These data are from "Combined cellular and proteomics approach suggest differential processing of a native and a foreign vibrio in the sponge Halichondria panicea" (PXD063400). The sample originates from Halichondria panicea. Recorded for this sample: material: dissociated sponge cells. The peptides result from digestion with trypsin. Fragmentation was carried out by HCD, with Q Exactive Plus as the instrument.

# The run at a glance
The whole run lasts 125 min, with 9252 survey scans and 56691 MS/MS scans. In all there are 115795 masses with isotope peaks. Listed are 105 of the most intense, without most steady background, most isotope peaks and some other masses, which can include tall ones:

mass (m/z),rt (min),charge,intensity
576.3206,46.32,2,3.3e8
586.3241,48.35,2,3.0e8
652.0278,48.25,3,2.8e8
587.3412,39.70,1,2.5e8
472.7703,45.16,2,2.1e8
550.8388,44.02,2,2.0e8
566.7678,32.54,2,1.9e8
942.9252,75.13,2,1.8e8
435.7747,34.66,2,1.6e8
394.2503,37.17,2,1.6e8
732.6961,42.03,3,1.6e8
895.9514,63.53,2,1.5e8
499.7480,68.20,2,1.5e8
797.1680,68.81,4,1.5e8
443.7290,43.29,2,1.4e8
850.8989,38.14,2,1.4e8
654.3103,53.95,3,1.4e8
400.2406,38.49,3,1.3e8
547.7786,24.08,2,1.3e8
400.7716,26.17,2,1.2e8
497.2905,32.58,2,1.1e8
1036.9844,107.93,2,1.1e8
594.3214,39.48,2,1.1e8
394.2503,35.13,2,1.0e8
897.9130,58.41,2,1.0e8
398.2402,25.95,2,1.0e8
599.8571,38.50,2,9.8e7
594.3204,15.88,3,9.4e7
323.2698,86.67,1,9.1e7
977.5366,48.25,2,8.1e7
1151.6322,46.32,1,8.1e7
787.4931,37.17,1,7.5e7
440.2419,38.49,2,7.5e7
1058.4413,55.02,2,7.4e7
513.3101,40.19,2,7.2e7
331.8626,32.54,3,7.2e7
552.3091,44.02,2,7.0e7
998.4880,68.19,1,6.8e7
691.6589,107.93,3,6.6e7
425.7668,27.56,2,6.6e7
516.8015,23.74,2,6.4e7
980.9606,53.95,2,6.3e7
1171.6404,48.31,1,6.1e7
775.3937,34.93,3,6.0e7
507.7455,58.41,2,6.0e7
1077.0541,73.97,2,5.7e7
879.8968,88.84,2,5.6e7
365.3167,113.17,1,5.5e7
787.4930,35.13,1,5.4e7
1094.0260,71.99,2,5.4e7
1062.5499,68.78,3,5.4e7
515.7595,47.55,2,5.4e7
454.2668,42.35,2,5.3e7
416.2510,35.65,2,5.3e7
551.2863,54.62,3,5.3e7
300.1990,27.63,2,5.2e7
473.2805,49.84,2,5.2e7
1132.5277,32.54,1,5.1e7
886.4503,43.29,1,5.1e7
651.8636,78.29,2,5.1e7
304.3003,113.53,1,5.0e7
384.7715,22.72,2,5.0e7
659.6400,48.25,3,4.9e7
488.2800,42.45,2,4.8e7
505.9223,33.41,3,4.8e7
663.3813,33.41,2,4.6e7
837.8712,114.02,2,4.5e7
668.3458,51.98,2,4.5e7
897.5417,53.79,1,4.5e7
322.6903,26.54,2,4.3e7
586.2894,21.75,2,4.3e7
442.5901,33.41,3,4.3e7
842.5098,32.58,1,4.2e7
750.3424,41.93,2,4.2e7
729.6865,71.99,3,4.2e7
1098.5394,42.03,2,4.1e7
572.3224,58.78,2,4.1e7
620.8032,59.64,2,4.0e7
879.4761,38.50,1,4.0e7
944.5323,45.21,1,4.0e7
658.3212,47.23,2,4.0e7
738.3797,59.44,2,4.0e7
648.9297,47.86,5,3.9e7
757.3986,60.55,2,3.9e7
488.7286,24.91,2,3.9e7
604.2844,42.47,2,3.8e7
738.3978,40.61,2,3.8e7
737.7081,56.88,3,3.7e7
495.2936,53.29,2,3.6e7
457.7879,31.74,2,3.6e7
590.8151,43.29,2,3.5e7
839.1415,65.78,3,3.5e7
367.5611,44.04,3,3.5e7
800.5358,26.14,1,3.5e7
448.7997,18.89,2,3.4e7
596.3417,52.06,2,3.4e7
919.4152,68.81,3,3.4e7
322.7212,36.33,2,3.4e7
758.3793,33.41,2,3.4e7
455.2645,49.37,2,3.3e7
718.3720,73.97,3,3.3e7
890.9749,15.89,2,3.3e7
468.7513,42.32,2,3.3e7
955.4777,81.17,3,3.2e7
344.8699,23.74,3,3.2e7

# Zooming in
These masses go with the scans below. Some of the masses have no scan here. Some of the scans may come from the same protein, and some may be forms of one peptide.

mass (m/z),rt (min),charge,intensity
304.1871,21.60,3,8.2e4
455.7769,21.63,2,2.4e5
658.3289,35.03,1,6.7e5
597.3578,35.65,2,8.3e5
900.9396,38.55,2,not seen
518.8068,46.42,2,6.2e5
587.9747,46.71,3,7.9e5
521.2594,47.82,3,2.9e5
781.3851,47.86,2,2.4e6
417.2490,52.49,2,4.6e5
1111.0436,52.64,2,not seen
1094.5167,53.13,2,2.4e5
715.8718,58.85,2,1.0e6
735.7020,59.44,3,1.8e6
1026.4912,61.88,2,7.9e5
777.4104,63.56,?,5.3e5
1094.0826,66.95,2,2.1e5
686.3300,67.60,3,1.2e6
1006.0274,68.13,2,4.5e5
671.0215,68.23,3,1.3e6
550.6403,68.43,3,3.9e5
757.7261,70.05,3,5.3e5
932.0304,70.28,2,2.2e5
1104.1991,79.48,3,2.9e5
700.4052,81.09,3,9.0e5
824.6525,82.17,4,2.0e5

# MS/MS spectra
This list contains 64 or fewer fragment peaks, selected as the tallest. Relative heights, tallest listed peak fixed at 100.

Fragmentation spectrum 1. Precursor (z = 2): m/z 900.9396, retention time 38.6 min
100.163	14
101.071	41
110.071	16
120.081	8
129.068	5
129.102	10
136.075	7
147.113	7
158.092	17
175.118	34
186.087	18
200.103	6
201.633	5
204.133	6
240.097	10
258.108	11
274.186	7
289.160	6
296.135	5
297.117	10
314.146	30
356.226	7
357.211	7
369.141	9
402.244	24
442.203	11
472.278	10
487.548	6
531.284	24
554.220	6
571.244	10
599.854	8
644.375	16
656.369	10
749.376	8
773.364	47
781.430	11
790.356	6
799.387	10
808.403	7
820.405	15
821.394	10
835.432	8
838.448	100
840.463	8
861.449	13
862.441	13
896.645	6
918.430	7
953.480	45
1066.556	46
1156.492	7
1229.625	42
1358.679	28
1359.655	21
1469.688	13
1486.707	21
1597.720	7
Putative peptide: NAQQEYLDGHIEGAVR at M+1
Posterior probability: 99%
Other possibilities: none
Assignments: 101.071 imm Q; 110.071 imm H; 136.075 imm Y; 158.092 a2; 175.118 y1; 186.087 b2; 200.103 internal-AQ; 240.097 internal-QE-H2O; 258.108 internal-QE; 274.186 y2; 296.135 b3-H2O; 297.117 b3-NH3; 314.146 b3; 402.244 y4; 442.203 b4; 531.284 y5; 554.220 b5-NH3; 571.244 b5; 644.375 y6; 781.430 y7; 799.387 y14-NH3++; 838.448 y8; 953.480 y9; 1066.556 y10; 1156.492 b10; 1229.625 y11; 1358.679 y12; 1469.688 y13-NH3; 1486.707 y13

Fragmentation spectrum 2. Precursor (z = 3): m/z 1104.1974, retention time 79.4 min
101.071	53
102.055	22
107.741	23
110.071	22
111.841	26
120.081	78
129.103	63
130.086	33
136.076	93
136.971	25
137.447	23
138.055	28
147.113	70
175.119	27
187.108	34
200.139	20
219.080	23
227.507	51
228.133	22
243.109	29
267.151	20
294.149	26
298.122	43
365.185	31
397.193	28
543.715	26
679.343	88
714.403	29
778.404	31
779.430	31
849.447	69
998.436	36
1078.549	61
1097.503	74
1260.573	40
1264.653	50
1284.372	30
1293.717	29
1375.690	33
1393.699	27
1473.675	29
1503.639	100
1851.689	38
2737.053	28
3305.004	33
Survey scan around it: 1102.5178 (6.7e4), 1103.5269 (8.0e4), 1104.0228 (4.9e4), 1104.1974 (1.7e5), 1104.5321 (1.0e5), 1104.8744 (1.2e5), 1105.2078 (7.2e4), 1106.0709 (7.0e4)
Putative peptide: VDAQNHWFVYNEPMSVQSVTQAVSNLAM(ox)K at M+1
Posterior probability: 65%
Other possibilities: VDAQNHWFVYNEPMSVQ(deam)SVTQAVSNLAM(ox)K [25%]
Either deamidation, or the instrument picked a heavier isotope.
Assignments (first sequence): 101.071 imm Q; 102.055 imm E; 110.071 imm H; 120.081 imm F; 129.103 y1-H2O; 130.086 y1-NH3; 136.076 imm Y; 147.113 y1; 187.108 a2; 200.139 internal-VQ-CO; 219.080 internal-MS; 228.133 internal-VQ; 243.109 internal-QN; 294.149 y2; 365.185 y3; 679.343 y6; 778.404 y7; 849.447 y8; 998.436 b8; 1078.549 y10; 1097.503 b9; 1260.573 b10; 1264.653 y12; 1375.690 y13-NH3; 1503.639 b12

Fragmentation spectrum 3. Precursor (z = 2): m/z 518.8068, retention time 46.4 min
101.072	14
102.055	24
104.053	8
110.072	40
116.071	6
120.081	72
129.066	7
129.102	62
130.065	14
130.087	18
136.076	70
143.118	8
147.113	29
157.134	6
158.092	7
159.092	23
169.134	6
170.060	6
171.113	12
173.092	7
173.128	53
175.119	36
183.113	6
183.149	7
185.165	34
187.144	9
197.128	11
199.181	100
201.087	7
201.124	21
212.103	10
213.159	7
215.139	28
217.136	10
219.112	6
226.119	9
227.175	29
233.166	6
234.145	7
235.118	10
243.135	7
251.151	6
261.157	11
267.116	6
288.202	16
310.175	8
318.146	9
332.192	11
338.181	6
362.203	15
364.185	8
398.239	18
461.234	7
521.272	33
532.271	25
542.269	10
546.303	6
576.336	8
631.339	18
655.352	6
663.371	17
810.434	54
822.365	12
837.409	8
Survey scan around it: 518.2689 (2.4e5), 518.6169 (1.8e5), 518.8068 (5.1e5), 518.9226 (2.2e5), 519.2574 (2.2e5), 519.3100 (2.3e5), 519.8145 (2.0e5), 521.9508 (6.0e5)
Putative peptide: LIFSTITNK
Posterior probability: 99%
Other possibilities: none
Assignments: 120.081 imm F; 129.102 y1-H2O; 130.087 y1-NH3; 147.113 y1; 199.181 a2; 227.175 b2; 261.157 y2; 332.192 y6++; 362.203 y3; 576.336 y5; 663.371 y6; 810.434 y7

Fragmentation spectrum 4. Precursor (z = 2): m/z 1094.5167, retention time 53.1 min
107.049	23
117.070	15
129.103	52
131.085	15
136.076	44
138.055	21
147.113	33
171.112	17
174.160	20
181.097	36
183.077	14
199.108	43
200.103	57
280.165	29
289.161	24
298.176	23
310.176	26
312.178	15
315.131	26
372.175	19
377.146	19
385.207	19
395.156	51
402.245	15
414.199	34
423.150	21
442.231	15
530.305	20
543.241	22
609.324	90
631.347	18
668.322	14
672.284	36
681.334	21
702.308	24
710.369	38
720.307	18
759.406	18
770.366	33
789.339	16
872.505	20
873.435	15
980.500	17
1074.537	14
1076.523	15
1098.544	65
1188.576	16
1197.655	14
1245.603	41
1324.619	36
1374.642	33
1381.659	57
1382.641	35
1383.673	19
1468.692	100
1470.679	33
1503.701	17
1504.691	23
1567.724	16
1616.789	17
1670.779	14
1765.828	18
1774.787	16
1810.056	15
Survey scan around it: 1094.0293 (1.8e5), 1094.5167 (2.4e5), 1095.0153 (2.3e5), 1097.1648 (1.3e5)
Putative peptide: SN(deam)GYPTVSGPEPQYTPTTYK
Posterior probability: 95%
Other possibilities: none
Assignments: 129.103 y1-H2O; 136.076 imm Y; 147.113 y1; 280.165 internal-PTV-H2O; 298.176 internal-PTV; 310.176 y2; 385.207 internal-PTVS; 395.156 a4; 423.150 b4; 442.231 internal-PTVSG; 609.324 y5; 702.308 b7-H2O; 710.369 y6; 789.339 b8-H2O; 873.435 y7; 1098.544 y9; 1381.659 y12; 1468.692 y13

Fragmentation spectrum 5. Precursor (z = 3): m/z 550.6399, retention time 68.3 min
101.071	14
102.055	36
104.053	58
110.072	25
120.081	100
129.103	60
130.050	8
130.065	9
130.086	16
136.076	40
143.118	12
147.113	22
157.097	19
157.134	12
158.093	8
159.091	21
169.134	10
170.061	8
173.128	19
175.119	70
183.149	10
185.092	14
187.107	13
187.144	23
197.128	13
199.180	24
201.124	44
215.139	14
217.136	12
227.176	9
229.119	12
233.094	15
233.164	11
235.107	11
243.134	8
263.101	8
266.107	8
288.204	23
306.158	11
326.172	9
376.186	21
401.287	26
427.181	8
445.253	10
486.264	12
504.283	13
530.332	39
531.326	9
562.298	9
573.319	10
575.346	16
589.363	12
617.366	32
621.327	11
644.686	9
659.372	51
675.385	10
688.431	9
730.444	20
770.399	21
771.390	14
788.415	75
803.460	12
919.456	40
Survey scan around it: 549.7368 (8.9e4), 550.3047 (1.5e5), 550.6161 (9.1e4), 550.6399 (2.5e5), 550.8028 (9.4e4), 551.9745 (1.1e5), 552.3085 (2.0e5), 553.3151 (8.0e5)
Putative peptide: IKDFLLMEEELIR at M+1
Posterior probability: 99%
Other possibilities: none
Assignments: 102.055 imm E; 104.053 imm M; 120.081 imm F; 158.093 y1-NH3; 175.119 y1; 199.180 internal-LL-CO; 215.139 internal-EL-CO; 227.176 internal-LL; 235.107 internal-DF-CO; 243.134 internal-EL; 263.101 internal-DF; 288.204 y2; 376.186 internal-DFL; 401.287 y3; 504.283 b4; 530.332 y4; 573.319 y9++; 617.366 b5; 659.372 y5; 730.444 b6; 770.399 y6-H2O; 771.390 y6-NH3; 788.415 y6; 919.456 y7

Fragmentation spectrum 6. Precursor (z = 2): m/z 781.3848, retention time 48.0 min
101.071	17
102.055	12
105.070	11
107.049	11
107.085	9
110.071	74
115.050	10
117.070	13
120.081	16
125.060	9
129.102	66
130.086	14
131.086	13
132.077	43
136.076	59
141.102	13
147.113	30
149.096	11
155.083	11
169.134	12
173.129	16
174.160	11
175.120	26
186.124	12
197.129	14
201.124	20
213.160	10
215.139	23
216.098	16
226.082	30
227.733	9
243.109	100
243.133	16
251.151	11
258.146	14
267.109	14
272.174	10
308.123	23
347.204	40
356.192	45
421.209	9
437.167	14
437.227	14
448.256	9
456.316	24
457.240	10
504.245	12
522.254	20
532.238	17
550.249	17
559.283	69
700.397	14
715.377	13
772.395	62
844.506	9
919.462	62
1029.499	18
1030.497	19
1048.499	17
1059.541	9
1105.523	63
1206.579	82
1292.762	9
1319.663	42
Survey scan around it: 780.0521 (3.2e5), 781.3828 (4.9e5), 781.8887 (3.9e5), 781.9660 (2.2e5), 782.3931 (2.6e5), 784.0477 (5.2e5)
Putative peptide: NQLTGEFGGVPDTAR
Posterior probability: 99%
Other possibilities: none
Assignments: 101.071 imm Q; 102.055 imm E; 115.050 internal-GG; 120.081 imm F; 169.134 internal-VP-CO; 175.120 y1; 197.129 internal-VP; 215.139 internal-LT; 226.082 b2-NH3; 243.109 b2; 347.204 y3; 356.192 b3; 457.240 b4; 559.283 y5; 715.377 y7; 772.395 y8; 919.462 y9; 1030.497 y10-H2O; 1048.499 y10; 1105.523 y11; 1206.579 y12; 1319.663 y13

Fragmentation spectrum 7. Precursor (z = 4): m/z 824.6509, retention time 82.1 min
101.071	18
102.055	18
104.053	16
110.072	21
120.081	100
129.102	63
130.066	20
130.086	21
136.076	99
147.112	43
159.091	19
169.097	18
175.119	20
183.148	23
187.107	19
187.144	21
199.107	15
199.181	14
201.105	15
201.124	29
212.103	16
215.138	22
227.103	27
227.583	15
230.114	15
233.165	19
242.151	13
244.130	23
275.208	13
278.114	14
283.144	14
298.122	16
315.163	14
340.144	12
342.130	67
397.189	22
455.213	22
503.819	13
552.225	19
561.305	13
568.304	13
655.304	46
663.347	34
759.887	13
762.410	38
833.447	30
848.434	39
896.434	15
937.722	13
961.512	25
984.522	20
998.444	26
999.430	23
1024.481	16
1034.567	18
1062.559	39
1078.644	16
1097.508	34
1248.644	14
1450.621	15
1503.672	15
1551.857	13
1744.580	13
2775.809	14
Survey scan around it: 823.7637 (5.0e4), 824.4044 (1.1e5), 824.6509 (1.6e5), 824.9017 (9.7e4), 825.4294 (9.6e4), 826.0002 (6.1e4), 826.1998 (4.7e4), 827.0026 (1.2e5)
Putative peptide: VDAQNHWFVYNEPMSVQSVTQAVSNLAMK at M+2
Posterior probability: 80%
Other possibilities: VDAQNHWFVYNEPMSVQ(deam)SVTQAVSNLAMK at M+1 [10%]
Either deamidation, or the instrument picked a heavier isotope.
Assignments (first sequence): 101.071 imm Q; 102.055 imm E; 104.053 imm M; 110.072 imm H; 120.081 imm F; 129.102 y1-H2O; 130.086 y1-NH3; 136.076 imm Y; 147.112 y1; 159.091 imm W; 187.107 a2; 315.163 internal-SVQ; 663.347 y6; 762.410 y7; 833.447 y8; 961.512 y9; 998.444 b8; 1062.559 y10; 1097.508 b9; 1248.644 y12; 1503.672 b12

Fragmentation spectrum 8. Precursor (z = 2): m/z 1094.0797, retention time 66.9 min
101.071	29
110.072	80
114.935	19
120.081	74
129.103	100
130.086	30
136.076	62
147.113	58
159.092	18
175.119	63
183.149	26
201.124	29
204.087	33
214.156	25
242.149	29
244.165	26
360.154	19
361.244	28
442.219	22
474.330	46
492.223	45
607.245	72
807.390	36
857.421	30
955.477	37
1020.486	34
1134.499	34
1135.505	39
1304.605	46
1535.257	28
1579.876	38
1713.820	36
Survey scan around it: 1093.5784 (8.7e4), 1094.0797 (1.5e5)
Putative peptide: RYGDDLGLEDAVHTAVLTLK at M+1
Posterior probability: 90%
Other possibilities: none
Assignments: 110.072 imm H; 129.103 y1-H2O; 130.086 y1-NH3; 136.076 imm Y; 147.113 y1; 361.244 y3; 474.330 y4; 492.223 b4; 607.245 b5; 807.390 b15++; 955.477 b18-NH3++; 1134.499 b10; 1135.505 b10 M+1; 1304.605 b12; 1579.876 y15

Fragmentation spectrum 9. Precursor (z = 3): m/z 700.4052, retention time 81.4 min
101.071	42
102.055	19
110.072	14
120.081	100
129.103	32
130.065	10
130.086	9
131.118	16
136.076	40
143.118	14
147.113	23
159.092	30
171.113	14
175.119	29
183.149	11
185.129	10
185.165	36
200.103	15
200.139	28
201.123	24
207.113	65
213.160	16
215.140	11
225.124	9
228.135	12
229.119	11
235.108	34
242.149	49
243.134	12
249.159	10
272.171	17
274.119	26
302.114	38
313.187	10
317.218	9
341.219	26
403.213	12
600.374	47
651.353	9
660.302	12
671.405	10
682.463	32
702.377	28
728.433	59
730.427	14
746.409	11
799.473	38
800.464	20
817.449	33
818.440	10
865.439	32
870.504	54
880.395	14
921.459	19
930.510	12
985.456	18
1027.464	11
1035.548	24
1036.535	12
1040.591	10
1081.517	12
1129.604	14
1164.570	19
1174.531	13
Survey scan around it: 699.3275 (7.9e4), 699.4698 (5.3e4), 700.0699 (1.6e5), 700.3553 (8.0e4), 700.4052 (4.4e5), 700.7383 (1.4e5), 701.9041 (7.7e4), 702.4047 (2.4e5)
Putative peptide: LVQIEYALQAVAAGAPSVGIK at M+1
Posterior probability: 98%
Other possibilities: none
Assignments: 101.071 imm Q; 102.055 imm E; 129.103 y1-H2O; 130.086 y1-NH3; 136.076 imm Y; 147.113 y1; 185.165 a2; 200.103 internal-AAG; 213.160 b2; 242.149 internal-AVA; 313.187 internal-ALQ; 317.218 y3; 341.219 b3; 600.374 y6; 671.405 y7; 728.433 y8; 746.409 b6; 799.473 y9; 817.449 b7; 870.504 y10; 1040.591 y12; 1129.604 b10

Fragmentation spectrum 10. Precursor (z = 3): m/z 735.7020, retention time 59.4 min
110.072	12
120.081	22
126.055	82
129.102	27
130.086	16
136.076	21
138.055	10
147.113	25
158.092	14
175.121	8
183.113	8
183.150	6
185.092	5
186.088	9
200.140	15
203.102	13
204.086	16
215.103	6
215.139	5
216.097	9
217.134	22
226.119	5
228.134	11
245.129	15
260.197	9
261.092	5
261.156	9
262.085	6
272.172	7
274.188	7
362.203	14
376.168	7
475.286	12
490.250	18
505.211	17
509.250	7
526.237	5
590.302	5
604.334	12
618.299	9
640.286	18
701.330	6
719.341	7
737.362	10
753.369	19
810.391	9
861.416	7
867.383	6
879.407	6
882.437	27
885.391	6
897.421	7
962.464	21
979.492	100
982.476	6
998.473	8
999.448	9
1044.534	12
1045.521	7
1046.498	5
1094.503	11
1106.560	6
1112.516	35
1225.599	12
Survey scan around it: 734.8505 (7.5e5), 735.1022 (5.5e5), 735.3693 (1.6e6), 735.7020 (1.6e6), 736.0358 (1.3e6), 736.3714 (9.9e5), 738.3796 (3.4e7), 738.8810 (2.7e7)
Putative peptide: INSGHMIGSTNLPFMELTNK at M+1
Posterior probability: 99%
Other possibilities: none
Assignments: 110.072 imm H; 120.081 imm F; 129.102 y1-H2O; 130.086 y1-NH3; 147.113 y1; 200.140 a2; 215.139 internal-LT; 216.097 internal-TN; 217.134 internal-PF-CO; 228.134 b2; 245.129 internal-PF; 261.092 internal-ME; 261.156 y2; 362.203 y3; 376.168 internal-PFM; 475.286 y4; 490.250 y8++; 505.211 internal-PFME; 509.250 b5; 604.334 y5; 618.299 internal-PFMEL; 640.286 b6; 719.341 internal-PFMELT; 753.369 b7; 810.391 b8; 879.407 b9-H2O; 882.437 y7; 897.421 b9; 962.464 y8-NH3; 979.492 y8; 998.473 b10; 1094.503 b11-H2O; 1112.516 b11; 1225.599 b12

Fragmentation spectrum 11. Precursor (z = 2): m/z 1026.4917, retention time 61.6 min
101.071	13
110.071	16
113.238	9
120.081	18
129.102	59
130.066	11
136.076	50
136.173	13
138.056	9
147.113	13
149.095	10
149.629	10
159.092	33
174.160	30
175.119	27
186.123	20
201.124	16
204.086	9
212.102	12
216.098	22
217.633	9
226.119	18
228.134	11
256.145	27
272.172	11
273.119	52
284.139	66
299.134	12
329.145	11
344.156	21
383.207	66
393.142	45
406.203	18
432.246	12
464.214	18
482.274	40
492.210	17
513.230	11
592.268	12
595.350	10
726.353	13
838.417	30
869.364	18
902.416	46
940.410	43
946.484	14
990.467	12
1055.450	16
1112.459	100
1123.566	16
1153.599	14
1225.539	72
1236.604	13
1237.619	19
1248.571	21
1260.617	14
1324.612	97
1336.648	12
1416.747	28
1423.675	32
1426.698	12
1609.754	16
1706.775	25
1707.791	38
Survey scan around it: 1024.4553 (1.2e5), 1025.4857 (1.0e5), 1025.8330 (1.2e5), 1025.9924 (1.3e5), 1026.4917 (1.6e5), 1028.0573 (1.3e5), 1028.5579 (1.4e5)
Putative peptide: SQGAPWVVIGDANYGEGSSR at M+2
Posterior probability: 99%
Other possibilities: none
Assignments: 101.071 imm Q; 136.076 imm Y; 159.092 imm W; 175.119 y1; 216.098 b2; 226.119 internal-GAP; 273.119 b3; 344.156 b4; 383.207 internal-PWV; 406.203 y4; 482.274 internal-PWVV; 592.268 y6; 726.353 b7; 940.410 y9; 1112.459 y11; 1225.539 y12; 1324.612 y13; 1423.675 y14; 1609.754 y15

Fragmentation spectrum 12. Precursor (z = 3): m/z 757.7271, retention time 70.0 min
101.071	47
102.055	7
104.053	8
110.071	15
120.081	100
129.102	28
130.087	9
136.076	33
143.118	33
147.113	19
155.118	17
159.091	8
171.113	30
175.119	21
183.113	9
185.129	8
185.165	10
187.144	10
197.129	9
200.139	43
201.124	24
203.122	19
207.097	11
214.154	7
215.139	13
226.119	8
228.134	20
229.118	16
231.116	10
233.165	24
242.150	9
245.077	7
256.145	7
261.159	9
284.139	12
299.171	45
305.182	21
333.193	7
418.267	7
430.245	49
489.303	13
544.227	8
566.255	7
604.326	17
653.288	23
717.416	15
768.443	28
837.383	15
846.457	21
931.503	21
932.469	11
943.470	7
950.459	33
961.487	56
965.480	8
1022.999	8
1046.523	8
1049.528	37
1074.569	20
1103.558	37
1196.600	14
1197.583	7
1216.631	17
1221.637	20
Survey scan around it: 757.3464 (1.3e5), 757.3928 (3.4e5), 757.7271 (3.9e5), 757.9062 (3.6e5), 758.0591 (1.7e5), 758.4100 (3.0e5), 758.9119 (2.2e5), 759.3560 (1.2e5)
Putative peptide: VAEEHSPSIVFIDEIDAIGTK at M+1
Posterior probability: 99%
Other possibilities: none
Assignments: 102.055 imm E; 110.071 imm H; 120.081 imm F; 129.102 y1-H2O; 130.087 y1-NH3; 143.118 a2; 147.113 y1; 171.113 b2; 185.129 internal-AI; 201.124 y4-NH3++; 229.118 internal-ID; 233.165 internal-FI-CO; 242.150 internal-AIG; 245.077 internal-DE; 261.159 internal-FI; 305.182 y3; 418.267 y4; 489.303 y5; 566.255 b5; 604.326 y6; 653.288 b6; 717.416 y7; 846.457 y8; 943.470 y9-H2O; 950.459 b9; 961.487 y9; 1049.528 b10; 1074.569 y10; 1196.600 b11; 1221.637 y11

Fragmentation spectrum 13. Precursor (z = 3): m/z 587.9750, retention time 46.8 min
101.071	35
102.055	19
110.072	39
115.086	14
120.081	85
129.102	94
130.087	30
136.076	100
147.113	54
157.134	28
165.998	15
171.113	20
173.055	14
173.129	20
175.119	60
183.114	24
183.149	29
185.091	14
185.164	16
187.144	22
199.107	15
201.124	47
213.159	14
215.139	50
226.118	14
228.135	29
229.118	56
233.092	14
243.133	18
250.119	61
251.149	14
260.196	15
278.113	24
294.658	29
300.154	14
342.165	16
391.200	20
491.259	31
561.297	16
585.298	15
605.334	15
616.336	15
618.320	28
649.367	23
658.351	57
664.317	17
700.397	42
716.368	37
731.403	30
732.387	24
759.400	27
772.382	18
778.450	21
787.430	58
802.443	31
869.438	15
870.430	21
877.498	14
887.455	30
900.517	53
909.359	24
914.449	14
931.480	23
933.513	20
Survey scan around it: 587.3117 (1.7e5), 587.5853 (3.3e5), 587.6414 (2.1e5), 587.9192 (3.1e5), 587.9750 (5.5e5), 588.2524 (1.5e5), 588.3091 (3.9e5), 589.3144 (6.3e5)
Putative peptide: GPHFPQPLQTPSDLAR at M+1
Posterior probability: 90%
Other possibilities: none
Assignments: 101.071 imm Q; 110.072 imm H; 120.081 imm F; 175.119 y1; 561.297 y5; 658.351 y6; 664.317 b6; 759.400 y7; 869.438 y8-H2O; 870.430 y8-NH3; 887.455 y8

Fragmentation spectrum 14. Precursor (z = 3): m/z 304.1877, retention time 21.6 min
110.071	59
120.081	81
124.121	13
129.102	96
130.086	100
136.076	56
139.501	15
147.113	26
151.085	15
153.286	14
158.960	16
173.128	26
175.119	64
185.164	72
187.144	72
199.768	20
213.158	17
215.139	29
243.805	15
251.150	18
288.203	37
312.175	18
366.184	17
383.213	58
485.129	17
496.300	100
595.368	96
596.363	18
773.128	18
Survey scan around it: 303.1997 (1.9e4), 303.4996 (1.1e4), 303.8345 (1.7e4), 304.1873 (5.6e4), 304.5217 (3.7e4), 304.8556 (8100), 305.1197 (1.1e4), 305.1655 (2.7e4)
Putative peptide: TTIIVAHR
Posterior probability: 95%
Other possibilities: none
Assignments: 110.071 imm H; 175.119 y1; 312.175 y2; 366.184 y3-NH3; 383.213 y3; 595.368 y5

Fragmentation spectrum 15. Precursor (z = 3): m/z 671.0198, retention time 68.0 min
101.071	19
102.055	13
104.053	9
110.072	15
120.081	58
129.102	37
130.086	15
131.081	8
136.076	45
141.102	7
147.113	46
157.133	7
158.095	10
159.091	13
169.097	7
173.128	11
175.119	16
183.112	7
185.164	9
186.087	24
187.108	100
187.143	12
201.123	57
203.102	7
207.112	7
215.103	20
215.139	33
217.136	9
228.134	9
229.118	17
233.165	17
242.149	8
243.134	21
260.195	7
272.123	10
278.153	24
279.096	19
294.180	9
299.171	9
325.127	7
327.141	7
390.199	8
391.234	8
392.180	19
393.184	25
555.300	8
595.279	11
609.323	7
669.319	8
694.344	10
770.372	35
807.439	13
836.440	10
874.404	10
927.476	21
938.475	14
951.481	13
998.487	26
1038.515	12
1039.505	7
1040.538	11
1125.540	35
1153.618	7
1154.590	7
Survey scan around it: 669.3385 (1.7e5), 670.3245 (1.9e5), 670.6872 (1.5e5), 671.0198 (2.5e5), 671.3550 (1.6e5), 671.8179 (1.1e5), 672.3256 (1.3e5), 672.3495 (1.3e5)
Putative peptide: none found

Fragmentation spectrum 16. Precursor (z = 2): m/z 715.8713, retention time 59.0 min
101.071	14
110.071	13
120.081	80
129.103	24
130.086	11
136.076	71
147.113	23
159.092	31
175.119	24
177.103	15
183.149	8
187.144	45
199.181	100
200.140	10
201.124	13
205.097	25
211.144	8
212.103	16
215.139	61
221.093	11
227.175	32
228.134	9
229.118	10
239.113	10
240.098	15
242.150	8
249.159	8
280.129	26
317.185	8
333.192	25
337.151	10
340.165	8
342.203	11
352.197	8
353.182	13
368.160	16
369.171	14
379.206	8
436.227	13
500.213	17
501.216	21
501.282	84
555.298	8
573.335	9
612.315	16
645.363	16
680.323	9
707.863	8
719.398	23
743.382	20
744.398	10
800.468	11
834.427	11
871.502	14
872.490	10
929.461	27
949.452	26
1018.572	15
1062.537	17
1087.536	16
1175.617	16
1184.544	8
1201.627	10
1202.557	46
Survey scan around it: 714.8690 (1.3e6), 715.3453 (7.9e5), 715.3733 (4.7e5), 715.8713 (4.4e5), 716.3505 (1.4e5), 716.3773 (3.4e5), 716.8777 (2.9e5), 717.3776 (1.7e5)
Putative peptide: ILDGTWNQPAWK at M+2
Posterior probability: 99%
Other possibilities: none
Assignments: 101.071 imm Q; 129.103 y1-H2O; 130.086 y1-NH3; 147.113 y1; 159.092 imm W; 199.181 a2; 227.175 b2; 333.192 y2; 342.203 b3; 501.282 y4; 612.315 y5-NH3; 743.382 y6; 929.461 y7; 1087.536 y9; 1184.544 y10-H2O; 1202.557 y10

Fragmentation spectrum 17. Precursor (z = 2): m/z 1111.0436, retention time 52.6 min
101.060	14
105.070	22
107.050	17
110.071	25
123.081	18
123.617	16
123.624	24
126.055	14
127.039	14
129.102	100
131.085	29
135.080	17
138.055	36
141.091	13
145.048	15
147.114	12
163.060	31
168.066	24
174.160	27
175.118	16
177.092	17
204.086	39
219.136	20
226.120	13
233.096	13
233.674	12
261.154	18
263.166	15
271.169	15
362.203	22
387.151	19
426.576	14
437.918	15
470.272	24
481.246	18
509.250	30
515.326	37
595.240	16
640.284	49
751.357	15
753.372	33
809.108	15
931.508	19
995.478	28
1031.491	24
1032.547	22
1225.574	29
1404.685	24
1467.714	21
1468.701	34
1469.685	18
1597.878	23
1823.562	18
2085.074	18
Putative peptide: INSGHMIGSTNLPFM(ox)ELTNK at M+1
Posterior probability: 80%
Other possibilities: INSGHMIGSTN(deam)LPFM(ox)ELTNK [5%]
Either deamidation, or the instrument picked a heavier isotope.
Assignments (first sequence): 110.071 imm H; 129.102 y1-H2O; 147.114 y1; 261.154 y2; 362.203 y3; 509.250 b5; 640.284 b6; 751.357 y6; 753.372 b7; 995.478 y8; 1467.714 y13

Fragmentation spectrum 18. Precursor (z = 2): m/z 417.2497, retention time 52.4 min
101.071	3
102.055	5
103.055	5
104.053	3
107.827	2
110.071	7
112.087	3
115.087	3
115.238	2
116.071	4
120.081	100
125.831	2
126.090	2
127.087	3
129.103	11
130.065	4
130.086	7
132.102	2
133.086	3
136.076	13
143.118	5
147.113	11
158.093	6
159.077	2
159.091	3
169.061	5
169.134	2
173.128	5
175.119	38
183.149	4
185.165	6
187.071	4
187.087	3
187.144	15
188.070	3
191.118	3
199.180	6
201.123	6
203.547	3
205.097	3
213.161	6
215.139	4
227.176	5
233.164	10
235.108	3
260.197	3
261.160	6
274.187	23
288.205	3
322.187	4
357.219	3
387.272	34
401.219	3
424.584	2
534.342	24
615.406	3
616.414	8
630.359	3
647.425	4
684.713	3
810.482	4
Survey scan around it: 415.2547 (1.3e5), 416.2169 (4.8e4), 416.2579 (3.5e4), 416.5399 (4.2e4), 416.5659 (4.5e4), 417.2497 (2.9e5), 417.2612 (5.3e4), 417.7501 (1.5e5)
Putative peptide: ADIFLVR
Posterior probability: 95%
Other possibilities: none
Assignments: 112.087 imm R-NH3; 120.081 imm F; 158.093 y1-NH3; 159.077 a2; 169.061 b2-H2O; 175.119 y1; 185.165 internal-LV-CO; 187.071 b2; 213.161 internal-LV; 233.164 internal-IF-CO; 261.160 internal-IF; 274.187 y2; 387.272 y3; 534.342 y4; 647.425 y5

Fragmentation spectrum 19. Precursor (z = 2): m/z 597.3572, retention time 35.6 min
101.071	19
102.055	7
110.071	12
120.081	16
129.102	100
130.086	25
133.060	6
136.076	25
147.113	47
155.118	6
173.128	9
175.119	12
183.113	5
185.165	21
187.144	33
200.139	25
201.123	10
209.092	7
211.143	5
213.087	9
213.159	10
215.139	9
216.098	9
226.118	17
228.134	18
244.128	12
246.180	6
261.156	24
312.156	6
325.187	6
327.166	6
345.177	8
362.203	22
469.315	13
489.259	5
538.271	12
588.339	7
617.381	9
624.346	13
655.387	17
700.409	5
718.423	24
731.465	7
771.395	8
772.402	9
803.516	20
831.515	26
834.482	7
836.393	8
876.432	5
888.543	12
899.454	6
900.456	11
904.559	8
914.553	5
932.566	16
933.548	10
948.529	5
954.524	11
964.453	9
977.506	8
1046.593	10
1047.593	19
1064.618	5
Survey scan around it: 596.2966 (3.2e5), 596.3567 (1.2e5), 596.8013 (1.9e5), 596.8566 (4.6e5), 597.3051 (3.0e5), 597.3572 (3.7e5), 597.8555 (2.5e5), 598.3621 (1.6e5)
Putative peptide: RLIFSTITNK at M+1
Posterior probability: 99%
Other possibilities: none
Assignments: 120.081 imm F; 129.102 y1-H2O; 130.086 y1-NH3; 147.113 y1; 244.128 y2-NH3; 261.156 y2; 345.177 y3-NH3; 362.203 y3; 588.339 parent-NH3++; 617.381 b5; 700.409 b6-H2O; 718.423 b6; 803.516 a7; 831.515 b7; 904.559 a8; 914.553 b8-H2O; 932.566 b8; 1046.593 b9; 1047.593 b9 M+1

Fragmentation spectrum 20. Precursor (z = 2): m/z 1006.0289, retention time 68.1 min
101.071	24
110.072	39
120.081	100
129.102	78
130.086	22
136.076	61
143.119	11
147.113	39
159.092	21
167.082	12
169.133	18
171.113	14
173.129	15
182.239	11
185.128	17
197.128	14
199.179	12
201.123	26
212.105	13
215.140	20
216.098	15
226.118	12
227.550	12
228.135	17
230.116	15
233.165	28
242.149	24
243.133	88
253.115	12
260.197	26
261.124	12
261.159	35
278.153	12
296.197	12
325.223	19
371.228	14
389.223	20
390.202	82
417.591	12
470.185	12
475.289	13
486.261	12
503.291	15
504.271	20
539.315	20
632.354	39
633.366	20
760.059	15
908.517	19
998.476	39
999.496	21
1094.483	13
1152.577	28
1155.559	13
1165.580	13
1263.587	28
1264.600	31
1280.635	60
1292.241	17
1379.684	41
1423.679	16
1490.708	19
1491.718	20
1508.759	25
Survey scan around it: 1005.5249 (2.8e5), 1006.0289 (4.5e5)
Putative peptide: LEFLQVQEDYIKDELK at M+1
Posterior probability: 90%
Other possibilities: LEFLQ(deam)VQEDYIKDELK [10%]
Either deamidation, or the instrument picked a heavier isotope.
Assignments (first sequence): 101.071 imm Q; 120.081 imm F; 129.102 y1-H2O; 130.086 y1-NH3; 136.076 imm Y; 147.113 y1; 215.140 a2; 228.135 internal-QV; 233.165 internal-FL-CO; 242.149 internal-LQ; 243.133 b2; 260.197 y2; 261.159 internal-FL; 371.228 y3-H2O; 390.202 b3; 475.289 a4; 486.261 y4-H2O; 503.291 b4; 504.271 y4; 632.354 y5; 908.517 y7; 1152.577 y9; 1280.635 y10

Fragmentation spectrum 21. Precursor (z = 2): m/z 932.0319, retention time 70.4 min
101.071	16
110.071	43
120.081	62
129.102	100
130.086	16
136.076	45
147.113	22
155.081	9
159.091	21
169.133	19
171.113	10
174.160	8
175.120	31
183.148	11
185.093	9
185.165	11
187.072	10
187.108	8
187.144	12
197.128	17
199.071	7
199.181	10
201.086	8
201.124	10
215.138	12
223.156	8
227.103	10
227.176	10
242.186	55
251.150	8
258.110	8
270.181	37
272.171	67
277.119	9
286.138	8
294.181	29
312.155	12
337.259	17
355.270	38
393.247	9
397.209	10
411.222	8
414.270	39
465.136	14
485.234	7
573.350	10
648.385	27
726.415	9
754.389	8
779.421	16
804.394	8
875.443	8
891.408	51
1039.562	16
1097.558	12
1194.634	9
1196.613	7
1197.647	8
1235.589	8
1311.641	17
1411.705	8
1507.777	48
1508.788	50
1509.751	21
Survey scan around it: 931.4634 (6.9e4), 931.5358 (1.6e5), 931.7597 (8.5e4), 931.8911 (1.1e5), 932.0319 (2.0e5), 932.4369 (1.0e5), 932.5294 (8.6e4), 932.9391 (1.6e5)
Putative peptide: LKLPVDVNQELGYVFK at M+1
Posterior probability: 99%
Other possibilities: none
Assignments: 101.071 imm Q; 120.081 imm F; 129.102 y1-H2O; 130.086 y1-NH3; 136.076 imm Y; 147.113 y1; 242.186 b2; 294.181 y2; 312.155 internal-PVD; 337.259 b3-H2O; 355.270 b3; 393.247 y3; 411.222 internal-PVDV; 485.234 internal-NQEL; 726.415 y6; 754.389 y13++; 1097.558 y9; 1196.613 y10; 1311.641 y11; 1507.777 y13; 1508.788 y13 M+1

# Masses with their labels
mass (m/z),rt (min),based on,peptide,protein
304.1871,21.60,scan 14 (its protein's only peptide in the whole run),TTIIVAHR,ABCB6 (rests on one peptide)
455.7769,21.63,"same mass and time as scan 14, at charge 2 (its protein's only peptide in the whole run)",TTIIVAHR,ABCB6 (rests on one peptide)
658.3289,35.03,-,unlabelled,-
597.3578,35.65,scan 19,RLIFSTITNK at M+1,26S proteasome regulatory subunit 6B (A0A3S8NV18)
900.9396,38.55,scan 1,NAQQEYLDGHIEGAVR at M+1,Thiosulfate/3-mercaptopyruvate sulfurtransferase (A0A6C0SMR9)
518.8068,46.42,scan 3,LIFSTITNK,26S proteasome regulatory subunit 6B (A0A3S8NV18)
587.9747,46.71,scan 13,GPHFPQPLQTPSDLAR at M+1,Uroporphyrinogen decarboxylase (A0A6C0SMX0)
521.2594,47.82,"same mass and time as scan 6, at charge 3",NQLTGEFGGVPDTAR,"Aconitate hydratase, mitochondrial (A0A6G6CSZ8)"
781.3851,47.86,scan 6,NQLTGEFGGVPDTAR,"Aconitate hydratase, mitochondrial (A0A6G6CSZ8)"
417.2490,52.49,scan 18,ADIFLVR,vesicle-fusing ATPase (A0A3S8NV19)
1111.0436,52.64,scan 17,INSGHMIGSTNLPFM(ox)ELTNK at M+1 (uncertain),Thiosulfate/3-mercaptopyruvate sulfurtransferase (A0A6C0SMR9)
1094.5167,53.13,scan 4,SN(deam)GYPTVSGPEPQYTPTTYK,Thiosulfate/3-mercaptopyruvate sulfurtransferase (A0A6C0SMR9)
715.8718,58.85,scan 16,ILDGTWNQPAWK at M+2,Thiosulfate/3-mercaptopyruvate sulfurtransferase (A0A6C0SMR9)
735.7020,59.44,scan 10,INSGHMIGSTNLPFMELTNK at M+1,Thiosulfate/3-mercaptopyruvate sulfurtransferase (A0A6C0SMR9)
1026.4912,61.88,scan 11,SQGAPWVVIGDANYGEGSSR at M+2,"Aconitate hydratase, mitochondrial (A0A6G6CSZ8)"
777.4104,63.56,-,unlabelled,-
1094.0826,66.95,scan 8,RYGDDLGLEDAVHTAVLTLK at M+1,Proteasome subunit alpha type (A0A3Q8QF12)
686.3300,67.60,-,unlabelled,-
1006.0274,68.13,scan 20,LEFLQVQEDYIKDELK at M+1,26S proteasome regulatory subunit 6B (A0A3S8NV18)
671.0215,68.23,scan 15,unlabelled,-
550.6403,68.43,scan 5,IKDFLLMEEELIR at M+1,26S proteasome regulatory subunit 4 (A0A3S8NUZ7)
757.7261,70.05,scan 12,VAEEHSPSIVFIDEIDAIGTK at M+1,26S proteasome regulatory subunit 4 (A0A3S8NUZ7)
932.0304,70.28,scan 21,LKLPVDVNQELGYVFK at M+1,Uroporphyrinogen decarboxylase (A0A6C0SMX0)
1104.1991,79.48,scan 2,VDAQNHWFVYNEPMSVQSVTQAVSNLAM(ox)K at M+1 (uncertain),Proteasome subunit alpha type (A0A3Q8QFZ6)
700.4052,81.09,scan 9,LVQIEYALQAVAAGAPSVGIK at M+1,Proteasome subunit alpha type (A0A3Q8QF12)
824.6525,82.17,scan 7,VDAQNHWFVYNEPMSVQSVTQAVSNLAMK at M+2 (uncertain),Proteasome subunit alpha type (A0A3Q8QFZ6)

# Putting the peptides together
- Scans 1, 4, 10, 16 and 17: 4 peptides of Thiosulfate/3-mercaptopyruvate sulfurtransferase (A0A6C0SMR9, Halichondria panicea). These scans cover residues 24-35, 37-52, 131-150 and 195-214 of its 295 residues.
- Scans 3, 19 and 20: 3 peptides of 26S proteasome regulatory subunit 6B (A0A3S8NV18, Halichondria panicea). These scans cover residues 50-65 and 341-350 of its 417 residues.
- Scans 5 and 12: 2 peptides of 26S proteasome regulatory subunit 4 (A0A3S8NUZ7, Halichondria panicea). These scans cover residues 70-82 and 275-295 of its 442 residues.
- Scans 6 and 11: 2 peptides of Aconitate hydratase, mitochondrial (A0A6G6CSZ8, Halichondria panicea). These scans cover residues 636-650 and 654-673 of its 782 residues.
- Scans 8 and 9: 2 peptides of Proteasome subunit alpha type (A0A3Q8QF12, Halichondria panicea). These scans cover residues 18-38 and 176-195 of its 233 residues.
- Scans 13 and 21: 2 peptides of Uroporphyrinogen decarboxylase (A0A6C0SMX0, Halichondria panicea). These scans cover residues 101-132 of its 361 residues.